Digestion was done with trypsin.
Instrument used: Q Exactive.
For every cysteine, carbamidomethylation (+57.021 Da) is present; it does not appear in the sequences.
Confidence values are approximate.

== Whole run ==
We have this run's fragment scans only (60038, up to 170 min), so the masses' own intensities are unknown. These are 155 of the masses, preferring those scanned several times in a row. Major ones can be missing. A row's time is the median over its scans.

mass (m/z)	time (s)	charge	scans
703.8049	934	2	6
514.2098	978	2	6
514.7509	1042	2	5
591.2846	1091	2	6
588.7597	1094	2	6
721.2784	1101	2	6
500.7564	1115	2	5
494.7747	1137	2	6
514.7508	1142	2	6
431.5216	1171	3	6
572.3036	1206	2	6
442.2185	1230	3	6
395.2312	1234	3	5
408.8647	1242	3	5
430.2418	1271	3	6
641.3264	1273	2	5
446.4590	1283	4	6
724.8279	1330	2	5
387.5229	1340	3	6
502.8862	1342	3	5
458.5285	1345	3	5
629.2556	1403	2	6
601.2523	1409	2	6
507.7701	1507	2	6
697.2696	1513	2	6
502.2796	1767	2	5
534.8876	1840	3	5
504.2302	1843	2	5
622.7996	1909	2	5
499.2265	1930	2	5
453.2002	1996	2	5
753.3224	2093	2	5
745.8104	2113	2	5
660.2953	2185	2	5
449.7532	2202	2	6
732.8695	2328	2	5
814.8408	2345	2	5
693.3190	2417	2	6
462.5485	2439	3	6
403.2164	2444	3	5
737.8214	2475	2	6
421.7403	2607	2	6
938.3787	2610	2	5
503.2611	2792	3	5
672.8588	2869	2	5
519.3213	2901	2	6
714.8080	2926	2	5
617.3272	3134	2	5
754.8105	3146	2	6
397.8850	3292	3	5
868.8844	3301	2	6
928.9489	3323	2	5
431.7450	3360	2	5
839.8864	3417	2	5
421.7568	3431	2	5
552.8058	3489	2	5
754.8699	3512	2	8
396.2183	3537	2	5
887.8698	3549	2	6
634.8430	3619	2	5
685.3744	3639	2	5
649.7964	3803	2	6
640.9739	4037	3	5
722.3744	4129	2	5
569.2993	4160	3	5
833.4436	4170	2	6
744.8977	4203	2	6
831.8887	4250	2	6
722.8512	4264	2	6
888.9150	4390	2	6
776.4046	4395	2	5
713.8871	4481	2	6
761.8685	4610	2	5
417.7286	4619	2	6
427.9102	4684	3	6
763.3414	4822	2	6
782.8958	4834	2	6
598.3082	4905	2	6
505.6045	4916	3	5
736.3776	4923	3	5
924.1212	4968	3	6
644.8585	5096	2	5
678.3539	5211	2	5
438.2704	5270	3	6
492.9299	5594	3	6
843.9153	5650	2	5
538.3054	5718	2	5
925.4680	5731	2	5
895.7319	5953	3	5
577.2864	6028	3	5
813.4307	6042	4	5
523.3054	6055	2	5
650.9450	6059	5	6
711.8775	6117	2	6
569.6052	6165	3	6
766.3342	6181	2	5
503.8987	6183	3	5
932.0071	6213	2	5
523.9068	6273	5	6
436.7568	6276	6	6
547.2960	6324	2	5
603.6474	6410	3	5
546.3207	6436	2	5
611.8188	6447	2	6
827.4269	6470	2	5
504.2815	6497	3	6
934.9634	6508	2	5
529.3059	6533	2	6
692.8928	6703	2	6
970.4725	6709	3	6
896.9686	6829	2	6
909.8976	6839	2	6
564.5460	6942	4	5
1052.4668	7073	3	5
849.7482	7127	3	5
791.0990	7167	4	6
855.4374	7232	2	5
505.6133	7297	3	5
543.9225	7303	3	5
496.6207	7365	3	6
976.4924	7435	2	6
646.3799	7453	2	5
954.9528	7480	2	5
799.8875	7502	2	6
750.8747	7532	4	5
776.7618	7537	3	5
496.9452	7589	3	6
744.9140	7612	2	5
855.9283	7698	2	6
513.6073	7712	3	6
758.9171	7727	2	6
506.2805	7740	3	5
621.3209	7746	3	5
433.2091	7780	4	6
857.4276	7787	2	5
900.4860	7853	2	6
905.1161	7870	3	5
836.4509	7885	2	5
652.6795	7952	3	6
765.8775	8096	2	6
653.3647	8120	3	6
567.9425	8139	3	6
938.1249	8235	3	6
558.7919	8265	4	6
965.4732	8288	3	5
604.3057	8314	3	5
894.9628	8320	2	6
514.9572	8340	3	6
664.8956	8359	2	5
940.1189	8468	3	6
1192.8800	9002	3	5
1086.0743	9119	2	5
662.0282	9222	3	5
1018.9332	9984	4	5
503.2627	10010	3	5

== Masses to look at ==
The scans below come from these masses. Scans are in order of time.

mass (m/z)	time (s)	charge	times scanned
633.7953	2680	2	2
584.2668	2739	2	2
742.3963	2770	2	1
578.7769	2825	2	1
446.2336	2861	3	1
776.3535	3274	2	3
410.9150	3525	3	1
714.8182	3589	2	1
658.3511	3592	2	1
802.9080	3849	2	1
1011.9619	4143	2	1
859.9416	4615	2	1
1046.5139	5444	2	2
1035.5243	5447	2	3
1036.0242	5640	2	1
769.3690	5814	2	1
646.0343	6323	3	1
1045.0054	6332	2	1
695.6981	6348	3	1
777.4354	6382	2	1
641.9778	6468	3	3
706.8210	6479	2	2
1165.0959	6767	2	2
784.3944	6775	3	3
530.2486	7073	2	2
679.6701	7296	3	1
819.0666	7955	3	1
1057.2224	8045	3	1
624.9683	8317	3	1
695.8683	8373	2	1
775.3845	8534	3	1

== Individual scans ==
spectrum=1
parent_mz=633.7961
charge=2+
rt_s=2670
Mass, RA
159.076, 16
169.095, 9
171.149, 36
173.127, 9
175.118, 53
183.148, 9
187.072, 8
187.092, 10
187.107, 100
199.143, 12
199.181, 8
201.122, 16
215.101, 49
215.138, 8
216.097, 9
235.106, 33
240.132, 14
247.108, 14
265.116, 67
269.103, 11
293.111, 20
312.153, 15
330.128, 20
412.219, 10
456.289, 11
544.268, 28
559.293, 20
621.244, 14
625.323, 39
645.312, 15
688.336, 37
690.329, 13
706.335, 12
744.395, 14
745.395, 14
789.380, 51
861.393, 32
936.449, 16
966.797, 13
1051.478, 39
Top hit: DVDFTEQQQR as its M+1 isotope [0.99]
Matched peaks: 175.12 = y1, 559.29 = y4, 688.34 = y5, 789.38 = y6, 936.45 = y7, 1051.48 = y8, 215.10 = b2, 330.13 = b3, 187.11 = a2

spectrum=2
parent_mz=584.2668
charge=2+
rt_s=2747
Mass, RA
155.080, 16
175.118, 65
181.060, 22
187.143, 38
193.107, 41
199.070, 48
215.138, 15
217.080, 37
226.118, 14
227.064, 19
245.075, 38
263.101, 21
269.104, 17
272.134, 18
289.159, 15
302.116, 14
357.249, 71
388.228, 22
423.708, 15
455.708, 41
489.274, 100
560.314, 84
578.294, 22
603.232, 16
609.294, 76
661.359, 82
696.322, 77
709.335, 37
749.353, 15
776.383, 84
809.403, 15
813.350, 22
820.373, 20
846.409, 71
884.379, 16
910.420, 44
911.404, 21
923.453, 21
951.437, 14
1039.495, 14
Top hit: EDFDTATVNR [0.99]
Matched peaks: 175.12 = y1, 289.16 = y2, 388.23 = y3, 489.27 = y4, 560.31 = y5, 661.36 = y6, 776.38 = y7, 923.45 = y8, 245.08 = b2, 272.13 = y2-NH3, 227.06 = b2-H2O, 217.08 = a2, 263.10 = DF internal

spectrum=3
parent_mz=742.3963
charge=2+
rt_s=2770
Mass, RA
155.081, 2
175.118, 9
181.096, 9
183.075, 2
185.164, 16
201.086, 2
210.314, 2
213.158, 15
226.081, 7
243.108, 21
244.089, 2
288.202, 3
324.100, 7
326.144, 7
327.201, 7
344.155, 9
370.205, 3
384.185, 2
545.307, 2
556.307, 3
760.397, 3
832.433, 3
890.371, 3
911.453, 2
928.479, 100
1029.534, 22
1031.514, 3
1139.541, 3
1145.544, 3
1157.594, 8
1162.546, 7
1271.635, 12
Top hit: VINQTPANTQELR [0.99]
Matched peaks: 175.12 = y1, 288.20 = y2, 545.31 = y4, 760.40 = y6, 928.48 = y8, 1029.53 = y9, 1157.59 = y10, 1271.64 = y11, 213.16 = b2, 327.20 = b3, 556.31 = b5, 911.45 = y8-NH3, 185.16 = a2, 243.11 = NQ internal, 326.14 = NQT-H2O internal, 344.16 = NQT internal, 384.19 = TPAN internal

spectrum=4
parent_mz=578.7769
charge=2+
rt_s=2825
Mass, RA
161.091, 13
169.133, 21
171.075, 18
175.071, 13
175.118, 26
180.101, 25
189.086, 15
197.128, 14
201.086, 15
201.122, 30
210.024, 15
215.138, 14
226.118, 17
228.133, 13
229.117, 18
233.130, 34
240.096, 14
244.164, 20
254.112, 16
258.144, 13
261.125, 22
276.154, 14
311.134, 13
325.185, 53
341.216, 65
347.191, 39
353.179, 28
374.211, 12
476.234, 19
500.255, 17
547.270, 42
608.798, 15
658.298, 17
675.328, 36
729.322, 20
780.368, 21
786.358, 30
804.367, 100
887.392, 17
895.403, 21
Top hit: (-17.03)-QAAVEQAEAEK [0.99]
Matched peaks: 276.15 = y2, 347.19 = y3, 476.23 = y4, 547.27 = y5, 675.33 = y6, 804.37 = y7, 254.11 = b3, 353.18 = b4, 258.14 = y2-H2O, 658.30 = y6-NH3, 786.36 = y7-H2O, 226.12 = a3, 325.19 = a4

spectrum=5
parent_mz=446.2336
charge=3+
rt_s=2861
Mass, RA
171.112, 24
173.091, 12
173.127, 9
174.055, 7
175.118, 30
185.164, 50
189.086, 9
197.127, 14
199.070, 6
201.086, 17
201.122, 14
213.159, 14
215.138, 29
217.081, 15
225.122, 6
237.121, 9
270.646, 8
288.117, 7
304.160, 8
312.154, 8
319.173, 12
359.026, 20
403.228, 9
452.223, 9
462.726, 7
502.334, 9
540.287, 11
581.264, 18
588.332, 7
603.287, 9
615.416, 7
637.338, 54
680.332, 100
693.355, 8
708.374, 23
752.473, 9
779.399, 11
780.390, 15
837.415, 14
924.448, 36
Top hit: VAELSEAPHVER [0.99]
Matched peaks: 175.12 = y1, 304.16 = y2, 403.23 = y3, 540.29 = y4, 270.65 = y4++, 637.34 = y5, 319.17 = y5++, 708.37 = y6, 837.42 = y7, 924.45 = y8, 462.73 = y8++, 171.11 = b2, 288.12 = SEA internal

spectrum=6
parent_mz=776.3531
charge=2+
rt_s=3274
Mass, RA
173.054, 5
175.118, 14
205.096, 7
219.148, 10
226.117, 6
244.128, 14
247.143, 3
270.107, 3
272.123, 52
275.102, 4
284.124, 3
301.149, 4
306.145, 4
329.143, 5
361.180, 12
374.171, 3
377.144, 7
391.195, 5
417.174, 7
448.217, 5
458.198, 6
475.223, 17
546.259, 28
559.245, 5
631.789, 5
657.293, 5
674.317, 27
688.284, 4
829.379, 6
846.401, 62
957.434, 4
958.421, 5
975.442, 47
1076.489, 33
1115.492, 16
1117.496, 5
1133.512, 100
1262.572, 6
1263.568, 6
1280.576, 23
Top hit: GDVFGTEATQANGER [0.99]
Matched peaks: 175.12 = y1, 361.18 = y3, 475.22 = y4, 546.26 = y5, 674.32 = y6, 846.40 = y8, 975.44 = y9, 1076.49 = y10, 1133.51 = y11, 1280.58 = y12, 173.05 = b2, 272.12 = b3, 657.29 = y6-NH3, 829.38 = y8-NH3, 957.43 = y9-H2O, 958.42 = y9-NH3, 1115.49 = y11-H2O, 1262.57 = y12-H2O, 631.79 = y12-H2O++, 458.20 = b5-H2O, 559.25 = b6-H2O, 688.28 = b7-H2O, 244.13 = a3, 205.10 = FG internal, 219.15 = VF-CO internal, 247.14 = VF internal, 301.15 = ATQ internal, 306.15 = FGT internal, 1263.57 = y12-H2O isotope

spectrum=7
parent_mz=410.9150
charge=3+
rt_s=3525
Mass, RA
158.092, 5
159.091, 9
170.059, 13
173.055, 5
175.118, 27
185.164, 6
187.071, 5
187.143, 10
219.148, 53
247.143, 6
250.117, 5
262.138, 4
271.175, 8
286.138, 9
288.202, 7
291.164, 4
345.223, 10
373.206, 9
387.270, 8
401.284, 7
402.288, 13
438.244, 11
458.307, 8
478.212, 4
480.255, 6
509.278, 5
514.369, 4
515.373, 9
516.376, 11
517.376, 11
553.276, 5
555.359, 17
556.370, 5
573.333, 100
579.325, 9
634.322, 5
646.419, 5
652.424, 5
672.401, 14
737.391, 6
Top hit: unassigned

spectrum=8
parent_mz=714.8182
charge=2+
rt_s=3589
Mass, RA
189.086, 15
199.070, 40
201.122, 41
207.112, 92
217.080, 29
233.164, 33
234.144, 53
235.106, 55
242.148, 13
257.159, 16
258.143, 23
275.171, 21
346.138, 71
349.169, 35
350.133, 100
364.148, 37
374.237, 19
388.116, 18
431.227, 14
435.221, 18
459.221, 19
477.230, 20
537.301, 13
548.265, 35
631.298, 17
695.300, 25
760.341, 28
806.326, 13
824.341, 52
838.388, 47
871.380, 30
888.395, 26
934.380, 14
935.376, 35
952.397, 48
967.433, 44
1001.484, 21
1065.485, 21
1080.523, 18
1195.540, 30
Top hit: ESFLQEM(+15.99)AQDSK [0.99]
Matched peaks: 234.14 = y2, 349.17 = y3, 548.27 = y5, 695.30 = y6, 824.34 = y7, 1065.49 = y9, 217.08 = b2, 364.15 = b3, 477.23 = b4, 952.40 = b8, 631.30 = y6-CH4SO, 760.34 = y7-CH4SO, 806.33 = y7-H2O, 888.40 = y8-CH4SO, 1001.48 = y9-CH4SO, 199.07 = b2-H2O, 346.14 = b3-H2O, 459.22 = b4-H2O, 935.38 = b8-NH3, 189.09 = a2, 207.11 = SF-CO internal, 235.11 = SF internal, 242.15 = LQ internal

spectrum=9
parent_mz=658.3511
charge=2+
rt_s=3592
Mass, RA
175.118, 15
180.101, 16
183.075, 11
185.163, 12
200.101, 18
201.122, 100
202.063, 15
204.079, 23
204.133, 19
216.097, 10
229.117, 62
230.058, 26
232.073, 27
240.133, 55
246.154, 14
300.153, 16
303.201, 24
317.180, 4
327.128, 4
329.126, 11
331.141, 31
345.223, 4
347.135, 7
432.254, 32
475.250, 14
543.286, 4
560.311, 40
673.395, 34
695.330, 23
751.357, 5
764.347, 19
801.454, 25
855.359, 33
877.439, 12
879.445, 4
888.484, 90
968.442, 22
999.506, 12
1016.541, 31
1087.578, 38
Top hit: DIAQSQIQSVAR [0.99]
Matched peaks: 175.12 = y1, 246.15 = y2, 345.22 = y3, 432.25 = y4, 560.31 = y5, 673.40 = y6, 801.45 = y7, 888.48 = y8, 1016.54 = y9, 1087.58 = y10, 229.12 = b2, 300.15 = b3, 543.29 = y5-NH3, 201.12 = a2, 200.10 = AQ internal, 216.10 = QS internal

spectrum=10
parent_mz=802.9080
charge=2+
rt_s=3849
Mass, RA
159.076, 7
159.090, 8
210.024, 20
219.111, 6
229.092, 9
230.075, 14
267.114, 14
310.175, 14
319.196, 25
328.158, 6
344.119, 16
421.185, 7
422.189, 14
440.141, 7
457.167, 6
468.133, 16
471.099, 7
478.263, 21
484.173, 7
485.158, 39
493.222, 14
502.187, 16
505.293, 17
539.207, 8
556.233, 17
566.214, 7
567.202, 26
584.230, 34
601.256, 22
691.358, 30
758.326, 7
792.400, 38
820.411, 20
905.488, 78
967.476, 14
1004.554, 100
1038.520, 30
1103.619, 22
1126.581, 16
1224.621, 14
Top hit: SADNNVVLTGESVTAK [0.99]
Matched peaks: 319.20 = y3, 505.29 = y5, 691.36 = y7, 792.40 = y8, 905.49 = y9, 1004.55 = y10, 1103.62 = y11, 159.08 = b2, 502.19 = b5, 601.26 = b6, 484.17 = b5-H2O, 485.16 = b5-NH3, 584.23 = b6-NH3, 229.09 = NN internal, 230.08 = DN internal, 328.16 = NNV internal, 344.12 = DNN internal

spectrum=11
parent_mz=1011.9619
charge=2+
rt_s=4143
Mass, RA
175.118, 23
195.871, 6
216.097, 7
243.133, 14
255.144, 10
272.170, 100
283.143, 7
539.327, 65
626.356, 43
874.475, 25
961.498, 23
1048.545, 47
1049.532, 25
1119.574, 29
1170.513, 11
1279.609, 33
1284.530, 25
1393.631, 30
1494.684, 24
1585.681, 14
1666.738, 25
Top hit: LENGDTNCASSTFSPAVPR [0.99]
Matched peaks: 175.12 = y1, 272.17 = y2, 539.33 = y5, 626.36 = y6, 874.48 = y8, 961.50 = y9, 1048.55 = y10, 1119.57 = y11, 1279.61 = y12, 1393.63 = y13, 1494.68 = y14, 1666.74 = y16, 243.13 = b2, 255.14 = y2-NH3, 216.10 = TN internal

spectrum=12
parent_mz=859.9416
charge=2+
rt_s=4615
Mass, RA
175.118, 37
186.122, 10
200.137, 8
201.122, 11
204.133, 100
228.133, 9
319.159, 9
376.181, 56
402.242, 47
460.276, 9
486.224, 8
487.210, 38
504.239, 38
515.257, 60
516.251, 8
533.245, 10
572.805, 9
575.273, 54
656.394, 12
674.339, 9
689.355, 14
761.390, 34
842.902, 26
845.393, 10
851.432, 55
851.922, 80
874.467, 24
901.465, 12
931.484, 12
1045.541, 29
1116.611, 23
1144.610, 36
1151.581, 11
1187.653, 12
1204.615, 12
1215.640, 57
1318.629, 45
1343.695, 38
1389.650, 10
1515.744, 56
Top hit: RVGSDFVLGNVAQGDGK [0.99]
Matched peaks: 204.13 = y2, 319.16 = y3, 376.18 = y4, 504.24 = y5, 575.27 = y6, 674.34 = y7, 845.39 = y9, 1204.62 = y12, 515.26 = b5, 761.39 = b7, 874.47 = b8, 931.48 = b9, 1045.54 = b10, 1144.61 = b11, 572.81 = b11++, 1215.64 = b12, 1343.70 = b13, 1515.74 = b15, 186.12 = y2-H2O, 486.22 = y5-H2O, 487.21 = y5-NH3, 1389.65 = y14-NH3, 1116.61 = a11, 1187.65 = a12, 851.43 = parent-NH3++

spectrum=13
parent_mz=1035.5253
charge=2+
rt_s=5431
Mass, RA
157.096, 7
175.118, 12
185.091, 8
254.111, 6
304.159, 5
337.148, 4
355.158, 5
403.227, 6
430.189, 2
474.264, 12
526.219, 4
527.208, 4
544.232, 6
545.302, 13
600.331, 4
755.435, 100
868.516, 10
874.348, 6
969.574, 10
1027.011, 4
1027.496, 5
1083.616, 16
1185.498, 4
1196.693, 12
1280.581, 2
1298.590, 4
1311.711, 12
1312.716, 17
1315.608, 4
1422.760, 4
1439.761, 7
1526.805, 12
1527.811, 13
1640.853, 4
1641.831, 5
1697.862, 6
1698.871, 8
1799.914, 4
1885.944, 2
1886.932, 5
Top hit: SPSTGNSQDLNTIPIAAVER [0.99]
Matched peaks: 175.12 = y1, 304.16 = y2, 403.23 = y3, 474.26 = y4, 545.30 = y5, 755.44 = y7, 868.52 = y8, 969.57 = y9, 1083.62 = y10, 1196.69 = y11, 1311.71 = y12, 1439.76 = y13, 1526.81 = y14, 1640.85 = y15, 1697.86 = y16, 1885.94 = y18, 185.09 = b2, 430.19 = b5, 544.23 = b6, 874.35 = b9, 1315.61 = b13, 1422.76 = y13-NH3, 254.11 = b3-H2O, 355.16 = b4-H2O, 526.22 = b6-H2O, 527.21 = b6-NH3, 1185.50 = b12-NH3, 1298.59 = b13-NH3, 157.10 = a2, 1027.01 = parent-NH3++, 1312.72 = y12 isotope, 1527.81 = y14 isotope, 1698.87 = y16 isotope

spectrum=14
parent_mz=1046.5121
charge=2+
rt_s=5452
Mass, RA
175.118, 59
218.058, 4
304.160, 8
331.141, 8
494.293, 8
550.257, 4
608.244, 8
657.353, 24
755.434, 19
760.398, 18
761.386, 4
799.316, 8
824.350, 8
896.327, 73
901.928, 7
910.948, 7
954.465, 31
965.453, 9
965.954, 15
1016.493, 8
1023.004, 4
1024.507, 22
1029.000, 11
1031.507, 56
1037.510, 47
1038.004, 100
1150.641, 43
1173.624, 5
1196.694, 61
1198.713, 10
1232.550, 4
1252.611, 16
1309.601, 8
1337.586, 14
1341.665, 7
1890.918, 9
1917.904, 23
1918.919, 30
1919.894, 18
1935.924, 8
Top hit: SPSTGNSQDLNTIPIAAVER plus a sodium ion in place of a proton (+21.982 Da), site not determined [0.40]; else something unlisted [0.60]
Matched peaks: 175.12 = y1, 304.16 = y2, 755.43 = y7, 1196.69 = y11, 910.95 = y17++, 954.47 = y18++, 896.33 = b9, 1337.59 = b13, 1917.90 = b19, 1890.92 = y18-NH3, 1037.51 = parent-H2O++, 1038.00 = parent-NH3++, 1918.92 = b19 isotope

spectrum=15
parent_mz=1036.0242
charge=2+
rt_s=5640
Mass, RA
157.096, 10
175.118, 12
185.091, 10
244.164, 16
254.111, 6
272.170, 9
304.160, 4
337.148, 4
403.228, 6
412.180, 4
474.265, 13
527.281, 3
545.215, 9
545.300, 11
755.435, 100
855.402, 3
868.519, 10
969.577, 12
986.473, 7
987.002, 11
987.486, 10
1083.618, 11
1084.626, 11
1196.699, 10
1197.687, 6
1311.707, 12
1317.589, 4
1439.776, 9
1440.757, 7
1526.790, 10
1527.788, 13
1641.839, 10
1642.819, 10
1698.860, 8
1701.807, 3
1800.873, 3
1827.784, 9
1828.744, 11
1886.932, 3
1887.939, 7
Compared with scan 13, the neutral mass is about 1.00 Da heavier. Recurring here: that scan's y7, y8, y9, y10, y11, y12, y13 and y14. Moved by the same mass: that scan's y15 to 1641.84, y16 to 1698.86, y18 to 1886.93.
Top hit: SPSTGN(+0.98)SQDLNTIPIAAVER [0.90]; else SPSTGNSQ(+0.98)DLNTIPIAAVER [0.10]
Matched peaks (best match): 175.12 = y1, 304.16 = y2, 403.23 = y3, 474.27 = y4, 545.30 = y5, 755.44 = y7, 868.52 = y8, 969.58 = y9, 1083.62 = y10, 1196.70 = y11, 1311.71 = y12, 1439.78 = y13, 1526.79 = y14, 1641.84 = y15, 1698.86 = y16, 1886.93 = y18, 185.09 = b2, 545.22 = b6, 254.11 = b3-H2O, 412.18 = b5-H2O, 157.10 = a2, 1084.63 = y10 isotope, 1527.79 = y14 isotope

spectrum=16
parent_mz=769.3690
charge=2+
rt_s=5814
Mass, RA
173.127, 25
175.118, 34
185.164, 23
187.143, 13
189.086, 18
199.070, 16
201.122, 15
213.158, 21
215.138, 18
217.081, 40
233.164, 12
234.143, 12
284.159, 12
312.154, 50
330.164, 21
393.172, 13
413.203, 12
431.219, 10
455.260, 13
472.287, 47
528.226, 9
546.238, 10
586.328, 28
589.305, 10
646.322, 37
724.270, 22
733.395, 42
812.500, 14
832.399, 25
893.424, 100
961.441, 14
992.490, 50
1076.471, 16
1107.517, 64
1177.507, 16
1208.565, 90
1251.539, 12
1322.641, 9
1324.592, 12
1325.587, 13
Top hit: VLFTDEWGGGTQAR as its M+1 isotope [0.90]
Matched peaks: 175.12 = y1, 589.31 = y6, 646.32 = y7, 832.40 = y8, 961.44 = y9, 1076.47 = y10, 1177.51 = y11, 1324.59 = y12, 213.16 = b2, 185.16 = a2, 1325.59 = y12 isotope

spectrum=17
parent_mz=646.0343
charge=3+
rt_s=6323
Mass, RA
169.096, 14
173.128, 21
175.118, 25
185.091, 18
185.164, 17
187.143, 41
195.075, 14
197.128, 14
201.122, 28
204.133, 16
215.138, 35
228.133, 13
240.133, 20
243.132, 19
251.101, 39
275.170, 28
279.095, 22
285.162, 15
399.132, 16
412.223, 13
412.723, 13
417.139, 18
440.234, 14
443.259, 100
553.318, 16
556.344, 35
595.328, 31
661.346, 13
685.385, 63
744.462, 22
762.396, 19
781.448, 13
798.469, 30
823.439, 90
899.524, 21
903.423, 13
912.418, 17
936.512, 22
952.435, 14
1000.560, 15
Top hit: QRPVNLDLTTIELPAAGK [0.99]
Matched peaks: 204.13 = y2, 275.17 = y3, 443.26 = y5, 556.34 = y6, 685.39 = y7, 798.47 = y8, 1000.56 = y10, 285.16 = b2, 595.33 = b5, 823.44 = b7, 412.22 = b7++, 781.45 = y8-NH3, 169.10 = PA internal, 187.14 = LT-CO internal, 197.13 = PV internal, 215.14 = LT internal, 228.13 = NL internal, 240.13 = PAA internal, 243.13 = IE internal, 412.72 = b7++ isotope

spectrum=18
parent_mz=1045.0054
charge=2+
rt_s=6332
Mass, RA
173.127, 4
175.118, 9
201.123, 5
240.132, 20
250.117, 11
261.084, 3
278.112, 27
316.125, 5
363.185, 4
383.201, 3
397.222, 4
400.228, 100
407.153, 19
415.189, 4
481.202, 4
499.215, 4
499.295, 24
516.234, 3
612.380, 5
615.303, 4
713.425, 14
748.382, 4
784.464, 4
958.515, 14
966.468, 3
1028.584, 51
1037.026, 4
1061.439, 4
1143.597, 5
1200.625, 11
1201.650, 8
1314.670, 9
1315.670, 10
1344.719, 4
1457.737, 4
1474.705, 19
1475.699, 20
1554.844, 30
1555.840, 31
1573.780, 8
Top hit: TVSGGNVCNGDPFATIVPGAR [0.99]
Matched peaks: 175.12 = y1, 400.23 = y4, 499.30 = y5, 612.38 = y6, 713.43 = y7, 784.46 = y8, 1028.58 = y10, 1143.60 = y11, 1200.63 = y12, 1314.67 = y13, 1474.71 = y14, 1573.78 = y15, 201.12 = b2, 516.23 = b6, 615.30 = b7, 1061.44 = b11, 383.20 = y4-NH3, 499.22 = b6-NH3, 173.13 = a2, 316.13 = SGGN internal, 1315.67 = y13 isotope, 1475.70 = y14 isotope

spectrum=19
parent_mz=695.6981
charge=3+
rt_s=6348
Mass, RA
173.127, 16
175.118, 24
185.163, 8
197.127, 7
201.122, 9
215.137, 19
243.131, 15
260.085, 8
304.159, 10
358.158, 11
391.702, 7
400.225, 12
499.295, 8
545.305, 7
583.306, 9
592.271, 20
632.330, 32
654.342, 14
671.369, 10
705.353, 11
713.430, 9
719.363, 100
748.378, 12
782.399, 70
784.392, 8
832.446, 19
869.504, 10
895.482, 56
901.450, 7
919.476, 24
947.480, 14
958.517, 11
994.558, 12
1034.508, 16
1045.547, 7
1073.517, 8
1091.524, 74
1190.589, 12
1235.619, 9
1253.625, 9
Top hit: KPELDAQLVGDSISSQLER [0.99]
Matched peaks: 175.12 = y1, 304.16 = y2, 545.31 = y4, 632.33 = y5, 719.36 = y6, 832.45 = y7, 919.48 = y8, 1034.51 = y9, 1091.52 = y10, 1190.59 = y11, 583.31 = b5, 654.34 = b6, 782.40 = b7, 391.70 = b7++, 895.48 = b8, 994.56 = b9, 1253.63 = b12, 1073.52 = y10-H2O, 1235.62 = b12-H2O, 947.48 = b18-NH3++, 173.13 = SI-CO internal, 201.12 = SI internal, 215.14 = EL-CO internal, 243.13 = EL internal, 260.09 = GDS internal, 358.16 = ELD internal

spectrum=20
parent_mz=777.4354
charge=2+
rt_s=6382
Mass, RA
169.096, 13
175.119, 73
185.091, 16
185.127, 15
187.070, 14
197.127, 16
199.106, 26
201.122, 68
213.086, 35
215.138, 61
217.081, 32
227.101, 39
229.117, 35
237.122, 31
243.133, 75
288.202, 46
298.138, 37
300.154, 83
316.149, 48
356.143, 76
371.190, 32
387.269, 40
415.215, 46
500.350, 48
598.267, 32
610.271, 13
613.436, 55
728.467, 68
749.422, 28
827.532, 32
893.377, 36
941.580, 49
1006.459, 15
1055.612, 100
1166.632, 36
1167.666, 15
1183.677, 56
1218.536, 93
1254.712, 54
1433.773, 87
Top hit: ADIAQNNVDILVIR [0.99]
Matched peaks: 175.12 = y1, 288.20 = y2, 387.27 = y3, 500.35 = y4, 613.44 = y5, 728.47 = y6, 827.53 = y7, 941.58 = y8, 1055.61 = y9, 1183.68 = y10, 1254.71 = y11, 187.07 = b2, 300.15 = b3, 371.19 = b4, 185.13 = IA internal, 201.12 = DI-CO internal, 229.12 = DI internal

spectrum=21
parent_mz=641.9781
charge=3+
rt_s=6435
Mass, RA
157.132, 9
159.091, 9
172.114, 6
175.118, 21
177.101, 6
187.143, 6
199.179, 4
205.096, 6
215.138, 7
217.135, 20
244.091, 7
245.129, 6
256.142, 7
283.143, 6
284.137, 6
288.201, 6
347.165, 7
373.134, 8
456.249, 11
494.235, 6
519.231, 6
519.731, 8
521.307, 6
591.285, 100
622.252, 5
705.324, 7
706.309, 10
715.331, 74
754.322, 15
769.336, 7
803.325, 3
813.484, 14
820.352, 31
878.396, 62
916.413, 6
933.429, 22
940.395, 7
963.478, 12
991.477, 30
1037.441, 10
Top hit: RALDSGDYLLNDPFGDR [0.99]
Matched peaks: 175.12 = y1, 347.17 = y3, 494.24 = y4, 591.29 = y5, 706.31 = y6, 820.35 = y7, 933.43 = y8, 456.25 = b4, 715.33 = b7, 878.40 = b8, 991.48 = b9, 803.33 = y7-NH3, 916.41 = y8-NH3, 963.48 = a9, 177.10 = FG-CO internal, 205.10 = FG internal, 245.13 = PF internal

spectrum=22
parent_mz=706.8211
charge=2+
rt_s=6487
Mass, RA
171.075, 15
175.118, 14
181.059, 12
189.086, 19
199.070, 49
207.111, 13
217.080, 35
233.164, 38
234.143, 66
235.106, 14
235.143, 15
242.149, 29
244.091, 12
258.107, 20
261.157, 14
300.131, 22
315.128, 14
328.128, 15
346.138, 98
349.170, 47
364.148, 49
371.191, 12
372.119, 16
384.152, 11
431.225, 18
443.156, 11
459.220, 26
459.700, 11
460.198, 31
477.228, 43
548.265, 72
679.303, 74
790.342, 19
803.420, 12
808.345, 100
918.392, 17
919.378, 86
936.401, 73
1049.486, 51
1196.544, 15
Compared with scan 8, the neutral mass is about 15.99 Da lighter. The peaks in common include scan 8's b2, b3, b4, y2, y3 and y5. Moved by the same mass: scan 8's b8 to 936.40, y6 to 679.30, y7 to 808.35, y9 to 1049.49.
Top hit: ESFLQEMAQDSK [0.99]
Matched peaks: 234.14 = y2, 349.17 = y3, 548.27 = y5, 679.30 = y6, 808.35 = y7, 1049.49 = y9, 1196.54 = y10, 217.08 = b2, 364.15 = b3, 477.23 = b4, 936.40 = b8, 460.20 = y4-NH3, 459.70 = y8-H2O++, 199.07 = b2-H2O, 346.14 = b3-H2O, 459.22 = b4-H2O, 918.39 = b8-H2O, 919.38 = b8-NH3, 189.09 = a2, 207.11 = SF-CO internal, 233.16 = FL-CO internal, 235.11 = SF internal, 242.15 = LQ internal, 244.09 = QD internal, 258.11 = QE internal, 261.16 = FL internal, 315.13 = AQD internal, 371.19 = LQE internal

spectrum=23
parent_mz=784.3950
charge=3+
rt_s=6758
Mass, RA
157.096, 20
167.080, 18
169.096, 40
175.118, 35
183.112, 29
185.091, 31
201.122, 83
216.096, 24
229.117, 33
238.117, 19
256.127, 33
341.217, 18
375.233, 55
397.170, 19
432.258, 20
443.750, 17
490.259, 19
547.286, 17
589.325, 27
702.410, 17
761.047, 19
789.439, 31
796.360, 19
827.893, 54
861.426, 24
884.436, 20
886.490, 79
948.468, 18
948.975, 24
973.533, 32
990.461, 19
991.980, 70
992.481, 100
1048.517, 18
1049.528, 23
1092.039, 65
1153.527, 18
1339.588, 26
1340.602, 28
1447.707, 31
Top hit: APSLSQIGLGSTDESPSLVDTVR with a sodium ion in place of a proton (+21.982 Da); the site is not settled [0.90]
Matched peaks: 175.12 = y1, 375.23 = y3, 490.26 = y4, 589.33 = y5, 702.41 = y6, 789.44 = y7, 886.49 = y8, 443.75 = y8++, 973.53 = y9, 827.89 = y16++, 884.44 = y17++, 948.47 = y18++, 991.98 = y19++, 1048.52 = y20++, 1092.04 = y21++, 169.10 = b2, 256.13 = b3, 238.12 = b3-H2O, 157.10 = PS-CO internal, 167.08 = PS-H2O internal, 183.11 = SL-H2O internal, 185.09 = PS internal, 201.12 = SL internal, 216.10 = SQ internal, 341.22 = IGLG internal, 948.98 = y18++ isotope, 992.48 = y19++ isotope

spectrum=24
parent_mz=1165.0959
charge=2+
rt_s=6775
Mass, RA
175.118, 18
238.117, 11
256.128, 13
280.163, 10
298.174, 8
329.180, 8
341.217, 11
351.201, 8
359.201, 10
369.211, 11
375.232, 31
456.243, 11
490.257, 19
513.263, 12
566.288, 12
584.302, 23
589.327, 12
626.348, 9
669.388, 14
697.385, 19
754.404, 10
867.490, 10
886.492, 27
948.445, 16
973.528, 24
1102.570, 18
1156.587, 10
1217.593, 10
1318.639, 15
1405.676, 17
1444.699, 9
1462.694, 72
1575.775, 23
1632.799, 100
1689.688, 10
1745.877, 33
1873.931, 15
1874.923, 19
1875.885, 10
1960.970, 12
Against scan 23, the neutral mass is about 21.99 Da lighter. The peaks in common include scan 23's b3, y1, y3, y4, y5, y8 and y9.
Top hit: APSLSQIGLGSTDESPSLVDTVR [0.99]
Matched peaks: 175.12 = y1, 375.23 = y3, 490.26 = y4, 589.33 = y5, 886.49 = y8, 973.53 = y9, 1102.57 = y10, 1217.59 = y11, 1318.64 = y12, 1405.68 = y13, 1462.69 = y14, 1575.78 = y15, 1632.80 = y16, 1745.88 = y17, 1873.93 = y18, 1960.97 = y19, 256.13 = b3, 369.21 = b4, 456.24 = b5, 584.30 = b6, 697.39 = b7, 754.40 = b8, 867.49 = b9, 238.12 = b3-H2O, 351.20 = b4-H2O, 566.29 = b6-H2O, 341.22 = a4, 669.39 = a7, 1156.59 = parent-NH3++, 280.16 = PSL-H2O internal, 298.17 = PSL internal, 329.18 = LSQ internal, 513.26 = PSLSQ internal, 626.35 = PSLSQI internal, 1874.92 = y18 isotope

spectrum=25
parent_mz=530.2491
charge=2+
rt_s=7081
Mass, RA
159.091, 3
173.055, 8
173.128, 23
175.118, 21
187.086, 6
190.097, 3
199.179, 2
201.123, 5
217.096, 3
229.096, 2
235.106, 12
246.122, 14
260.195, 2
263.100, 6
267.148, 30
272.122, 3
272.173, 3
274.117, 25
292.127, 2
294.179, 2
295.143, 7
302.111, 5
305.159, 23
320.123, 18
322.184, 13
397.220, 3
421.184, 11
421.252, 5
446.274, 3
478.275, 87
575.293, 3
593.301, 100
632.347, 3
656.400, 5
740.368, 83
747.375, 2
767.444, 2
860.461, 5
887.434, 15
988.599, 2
Top hit: GDFFDGVFR [0.99]
Matched peaks: 175.12 = y1, 322.18 = y2, 421.25 = y3, 478.28 = y4, 593.30 = y5, 740.37 = y6, 887.43 = y7, 173.06 = b2, 320.12 = b3, 305.16 = y2-NH3, 575.29 = y5-H2O, 302.11 = b3-H2O, 292.13 = a3, 235.11 = DF-CO internal, 263.10 = DF internal, 267.15 = FF-CO internal, 272.12 = DGV internal, 295.14 = FF internal

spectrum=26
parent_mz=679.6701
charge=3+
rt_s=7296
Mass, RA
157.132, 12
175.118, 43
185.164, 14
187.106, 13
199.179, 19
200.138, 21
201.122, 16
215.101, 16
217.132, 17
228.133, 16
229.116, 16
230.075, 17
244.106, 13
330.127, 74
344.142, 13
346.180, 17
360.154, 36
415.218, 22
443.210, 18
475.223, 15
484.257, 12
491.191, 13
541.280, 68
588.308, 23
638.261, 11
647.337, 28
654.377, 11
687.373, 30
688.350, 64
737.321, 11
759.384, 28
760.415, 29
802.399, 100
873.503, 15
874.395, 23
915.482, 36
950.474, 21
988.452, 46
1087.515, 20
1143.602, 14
Top hit: SLTSLGDIYVNDAFGTAHR [0.90]
Matched peaks: 175.12 = y1, 484.26 = y4, 541.28 = y5, 688.35 = y6, 759.38 = y7, 988.45 = y9, 1087.52 = y10, 201.12 = b2, 950.47 = b9

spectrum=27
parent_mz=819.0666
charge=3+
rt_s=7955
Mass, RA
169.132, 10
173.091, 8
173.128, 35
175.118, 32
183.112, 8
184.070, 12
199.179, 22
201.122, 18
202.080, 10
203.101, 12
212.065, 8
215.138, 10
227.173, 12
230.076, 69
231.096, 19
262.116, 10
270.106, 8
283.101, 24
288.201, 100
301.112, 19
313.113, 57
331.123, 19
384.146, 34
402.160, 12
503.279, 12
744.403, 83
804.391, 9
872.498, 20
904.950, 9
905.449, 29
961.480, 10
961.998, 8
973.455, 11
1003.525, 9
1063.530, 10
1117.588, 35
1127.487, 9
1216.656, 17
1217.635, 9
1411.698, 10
Top hit: NDTAMLTTFNEVNMKPIMDLR as its M+1 isotope [0.95]
Matched peaks: 175.12 = y1, 288.20 = y2, 744.40 = y6, 872.50 = y7, 1117.59 = y9, 1216.66 = y10, 904.95 = y15++, 230.08 = b2, 331.12 = b3, 402.16 = b4, 212.07 = b2-H2O, 313.11 = b3-H2O, 384.15 = b4-H2O, 202.08 = a2, 173.09 = TA internal, 203.10 = TT internal, 215.14 = LT internal, 262.12 = FN internal, 905.45 = y15++ isotope

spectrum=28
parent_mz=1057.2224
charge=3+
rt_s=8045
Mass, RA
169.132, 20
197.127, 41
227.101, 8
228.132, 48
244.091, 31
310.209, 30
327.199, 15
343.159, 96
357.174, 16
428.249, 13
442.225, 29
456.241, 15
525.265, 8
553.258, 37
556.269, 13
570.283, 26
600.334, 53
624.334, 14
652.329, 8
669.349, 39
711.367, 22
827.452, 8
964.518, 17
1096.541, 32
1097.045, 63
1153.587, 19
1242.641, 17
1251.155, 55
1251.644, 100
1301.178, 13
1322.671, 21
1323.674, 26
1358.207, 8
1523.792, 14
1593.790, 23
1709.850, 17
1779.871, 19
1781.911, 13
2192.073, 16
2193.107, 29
Top hit: VQDINVPVLPESVADASIATWHVQPGEAVK [0.90]
Matched peaks: 600.33 = y6, 827.45 = y8, 964.52 = y9, 1251.64 = y11, 1322.67 = y12, 1779.87 = y17, 2192.07 = y21, 1096.54 = y21++, 1251.16 = y24++, 228.13 = b2, 343.16 = b3, 456.24 = b4, 570.28 = b5, 669.35 = b6, 428.25 = y4-H2O, 711.37 = y7-NH3, 1242.64 = y24-NH3++, 553.26 = b5-NH3, 652.33 = b6-NH3, 169.13 = VP-CO internal, 197.13 = VP internal, 227.10 = PE internal, 244.09 = QD internal, 310.21 = PVL internal, 327.20 = INV internal, 357.17 = QDI internal, 442.23 = DINV internal, 1097.05 = y21++ isotope, 1323.67 = y12 isotope

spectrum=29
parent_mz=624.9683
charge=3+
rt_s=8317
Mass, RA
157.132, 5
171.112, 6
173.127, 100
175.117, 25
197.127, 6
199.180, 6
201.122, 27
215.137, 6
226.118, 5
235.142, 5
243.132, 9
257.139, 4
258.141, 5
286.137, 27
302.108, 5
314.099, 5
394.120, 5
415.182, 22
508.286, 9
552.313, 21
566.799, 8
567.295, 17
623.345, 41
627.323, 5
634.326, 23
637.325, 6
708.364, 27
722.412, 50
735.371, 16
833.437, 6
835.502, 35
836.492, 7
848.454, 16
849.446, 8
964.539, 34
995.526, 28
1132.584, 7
Top hit: SLDDYFHFITPQFSR [0.99]
Matched peaks: 175.12 = y1, 634.33 = y5, 735.37 = y6, 848.45 = y7, 995.53 = y8, 1132.58 = y9, 566.80 = y9++, 201.12 = b2, 173.13 = a2, 394.12 = DDY internal

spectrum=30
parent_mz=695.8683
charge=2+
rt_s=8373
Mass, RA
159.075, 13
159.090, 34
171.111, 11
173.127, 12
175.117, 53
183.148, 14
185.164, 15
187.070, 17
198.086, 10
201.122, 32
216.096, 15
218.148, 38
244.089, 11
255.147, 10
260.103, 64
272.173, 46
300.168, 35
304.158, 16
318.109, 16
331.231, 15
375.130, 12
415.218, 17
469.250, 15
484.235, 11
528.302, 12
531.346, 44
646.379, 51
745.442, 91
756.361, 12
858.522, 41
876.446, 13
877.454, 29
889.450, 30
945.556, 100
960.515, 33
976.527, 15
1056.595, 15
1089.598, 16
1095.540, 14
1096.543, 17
Top hit: ADMQSIVDSLIAK [0.99]
Matched peaks: 218.15 = y2, 331.23 = y3, 531.35 = y5, 646.38 = y6, 745.44 = y7, 858.52 = y8, 945.56 = y9, 187.07 = b2, 318.11 = b3, 201.12 = y2-NH3, 1056.60 = y10-NH3, 528.30 = y10-H2O++, 159.08 = a2, 198.09 = QS-H2O internal, 216.10 = QS internal, 260.10 = MQ internal, 375.13 = DMQ internal, 415.22 = SIVD internal

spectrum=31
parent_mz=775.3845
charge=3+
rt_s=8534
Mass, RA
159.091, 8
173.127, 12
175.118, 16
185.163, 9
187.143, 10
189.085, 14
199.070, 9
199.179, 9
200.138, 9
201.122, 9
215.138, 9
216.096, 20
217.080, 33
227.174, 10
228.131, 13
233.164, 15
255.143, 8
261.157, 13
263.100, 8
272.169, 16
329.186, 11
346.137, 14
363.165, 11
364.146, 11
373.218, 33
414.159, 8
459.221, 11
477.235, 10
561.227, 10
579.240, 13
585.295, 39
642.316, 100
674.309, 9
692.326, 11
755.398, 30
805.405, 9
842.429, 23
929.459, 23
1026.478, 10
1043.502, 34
Top hit: SESQFLIFDTLNSSLGPDTPR [0.99]
Matched peaks: 175.12 = y1, 272.17 = y2, 373.22 = y3, 585.30 = y5, 642.32 = y6, 755.40 = y7, 842.43 = y8, 929.46 = y9, 1043.50 = y10, 217.08 = b2, 579.24 = b5, 692.33 = b6, 805.41 = b7, 255.14 = y2-NH3, 1026.48 = y10-NH3, 199.07 = b2-H2O, 414.16 = b4-H2O, 561.23 = b5-H2O, 674.31 = b6-H2O, 189.09 = a2, 173.13 = SL-CO internal, 187.14 = TL-CO internal, 199.18 = LI-CO internal, 200.14 = LN-CO internal, 201.12 = SL internal, 215.14 = TL internal, 216.10 = SQ internal, 227.17 = LI internal, 228.13 = LN internal, 233.16 = FL-CO internal, 261.16 = FL internal, 263.10 = FD internal, 346.14 = FDT-H2O internal, 363.17 = SQF internal, 364.15 = FDT internal, 477.24 = IFDT internal

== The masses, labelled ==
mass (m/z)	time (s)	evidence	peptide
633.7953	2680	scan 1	DVDFTEQQQR as its M+1 isotope
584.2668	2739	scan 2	EDFDTATVNR
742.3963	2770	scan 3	VINQTPANTQELR
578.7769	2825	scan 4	(-17.03)-QAAVEQAEAEK
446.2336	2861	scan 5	VAELSEAPHVER
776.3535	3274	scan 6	GDVFGTEATQANGER
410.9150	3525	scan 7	no label
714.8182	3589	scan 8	ESFLQEM(+15.99)AQDSK
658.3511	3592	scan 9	DIAQSQIQSVAR
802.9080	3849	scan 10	SADNNVVLTGESVTAK
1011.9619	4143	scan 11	LENGDTNCASSTFSPAVPR
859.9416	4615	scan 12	RVGSDFVLGNVAQGDGK
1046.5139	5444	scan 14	SPSTGNSQDLNTIPIAAVER + a sodium ion in place of a proton (+21.982 Da) (site open) (only a guess)
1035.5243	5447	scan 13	SPSTGNSQDLNTIPIAAVER
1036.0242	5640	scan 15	SPSTGN(+0.98)SQDLNTIPIAAVER (site uncertain)
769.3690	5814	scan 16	VLFTDEWGGGTQAR as its M+1 isotope
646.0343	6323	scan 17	QRPVNLDLTTIELPAAGK
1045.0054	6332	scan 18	TVSGGNVCNGDPFATIVPGAR
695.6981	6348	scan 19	KPELDAQLVGDSISSQLER
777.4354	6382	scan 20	ADIAQNNVDILVIR
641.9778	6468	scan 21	RALDSGDYLLNDPFGDR
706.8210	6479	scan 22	ESFLQEMAQDSK
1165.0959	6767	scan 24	APSLSQIGLGSTDESPSLVDTVR
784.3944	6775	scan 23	APSLSQIGLGSTDESPSLVDTVR, carrying a sodium ion in place of a proton (+21.982 Da) at an undetermined site
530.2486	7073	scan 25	GDFFDGVFR
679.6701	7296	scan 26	SLTSLGDIYVNDAFGTAHR
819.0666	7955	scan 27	NDTAMLTTFNEVNMKPIMDLR as its M+1 isotope
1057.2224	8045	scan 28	VQDINVPVLPESVADASIATWHVQPGEAVK
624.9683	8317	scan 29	SLDDYFHFITPQFSR
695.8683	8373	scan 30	ADMQSIVDSLIAK
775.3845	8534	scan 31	SESQFLIFDTLNSSLGPDTPR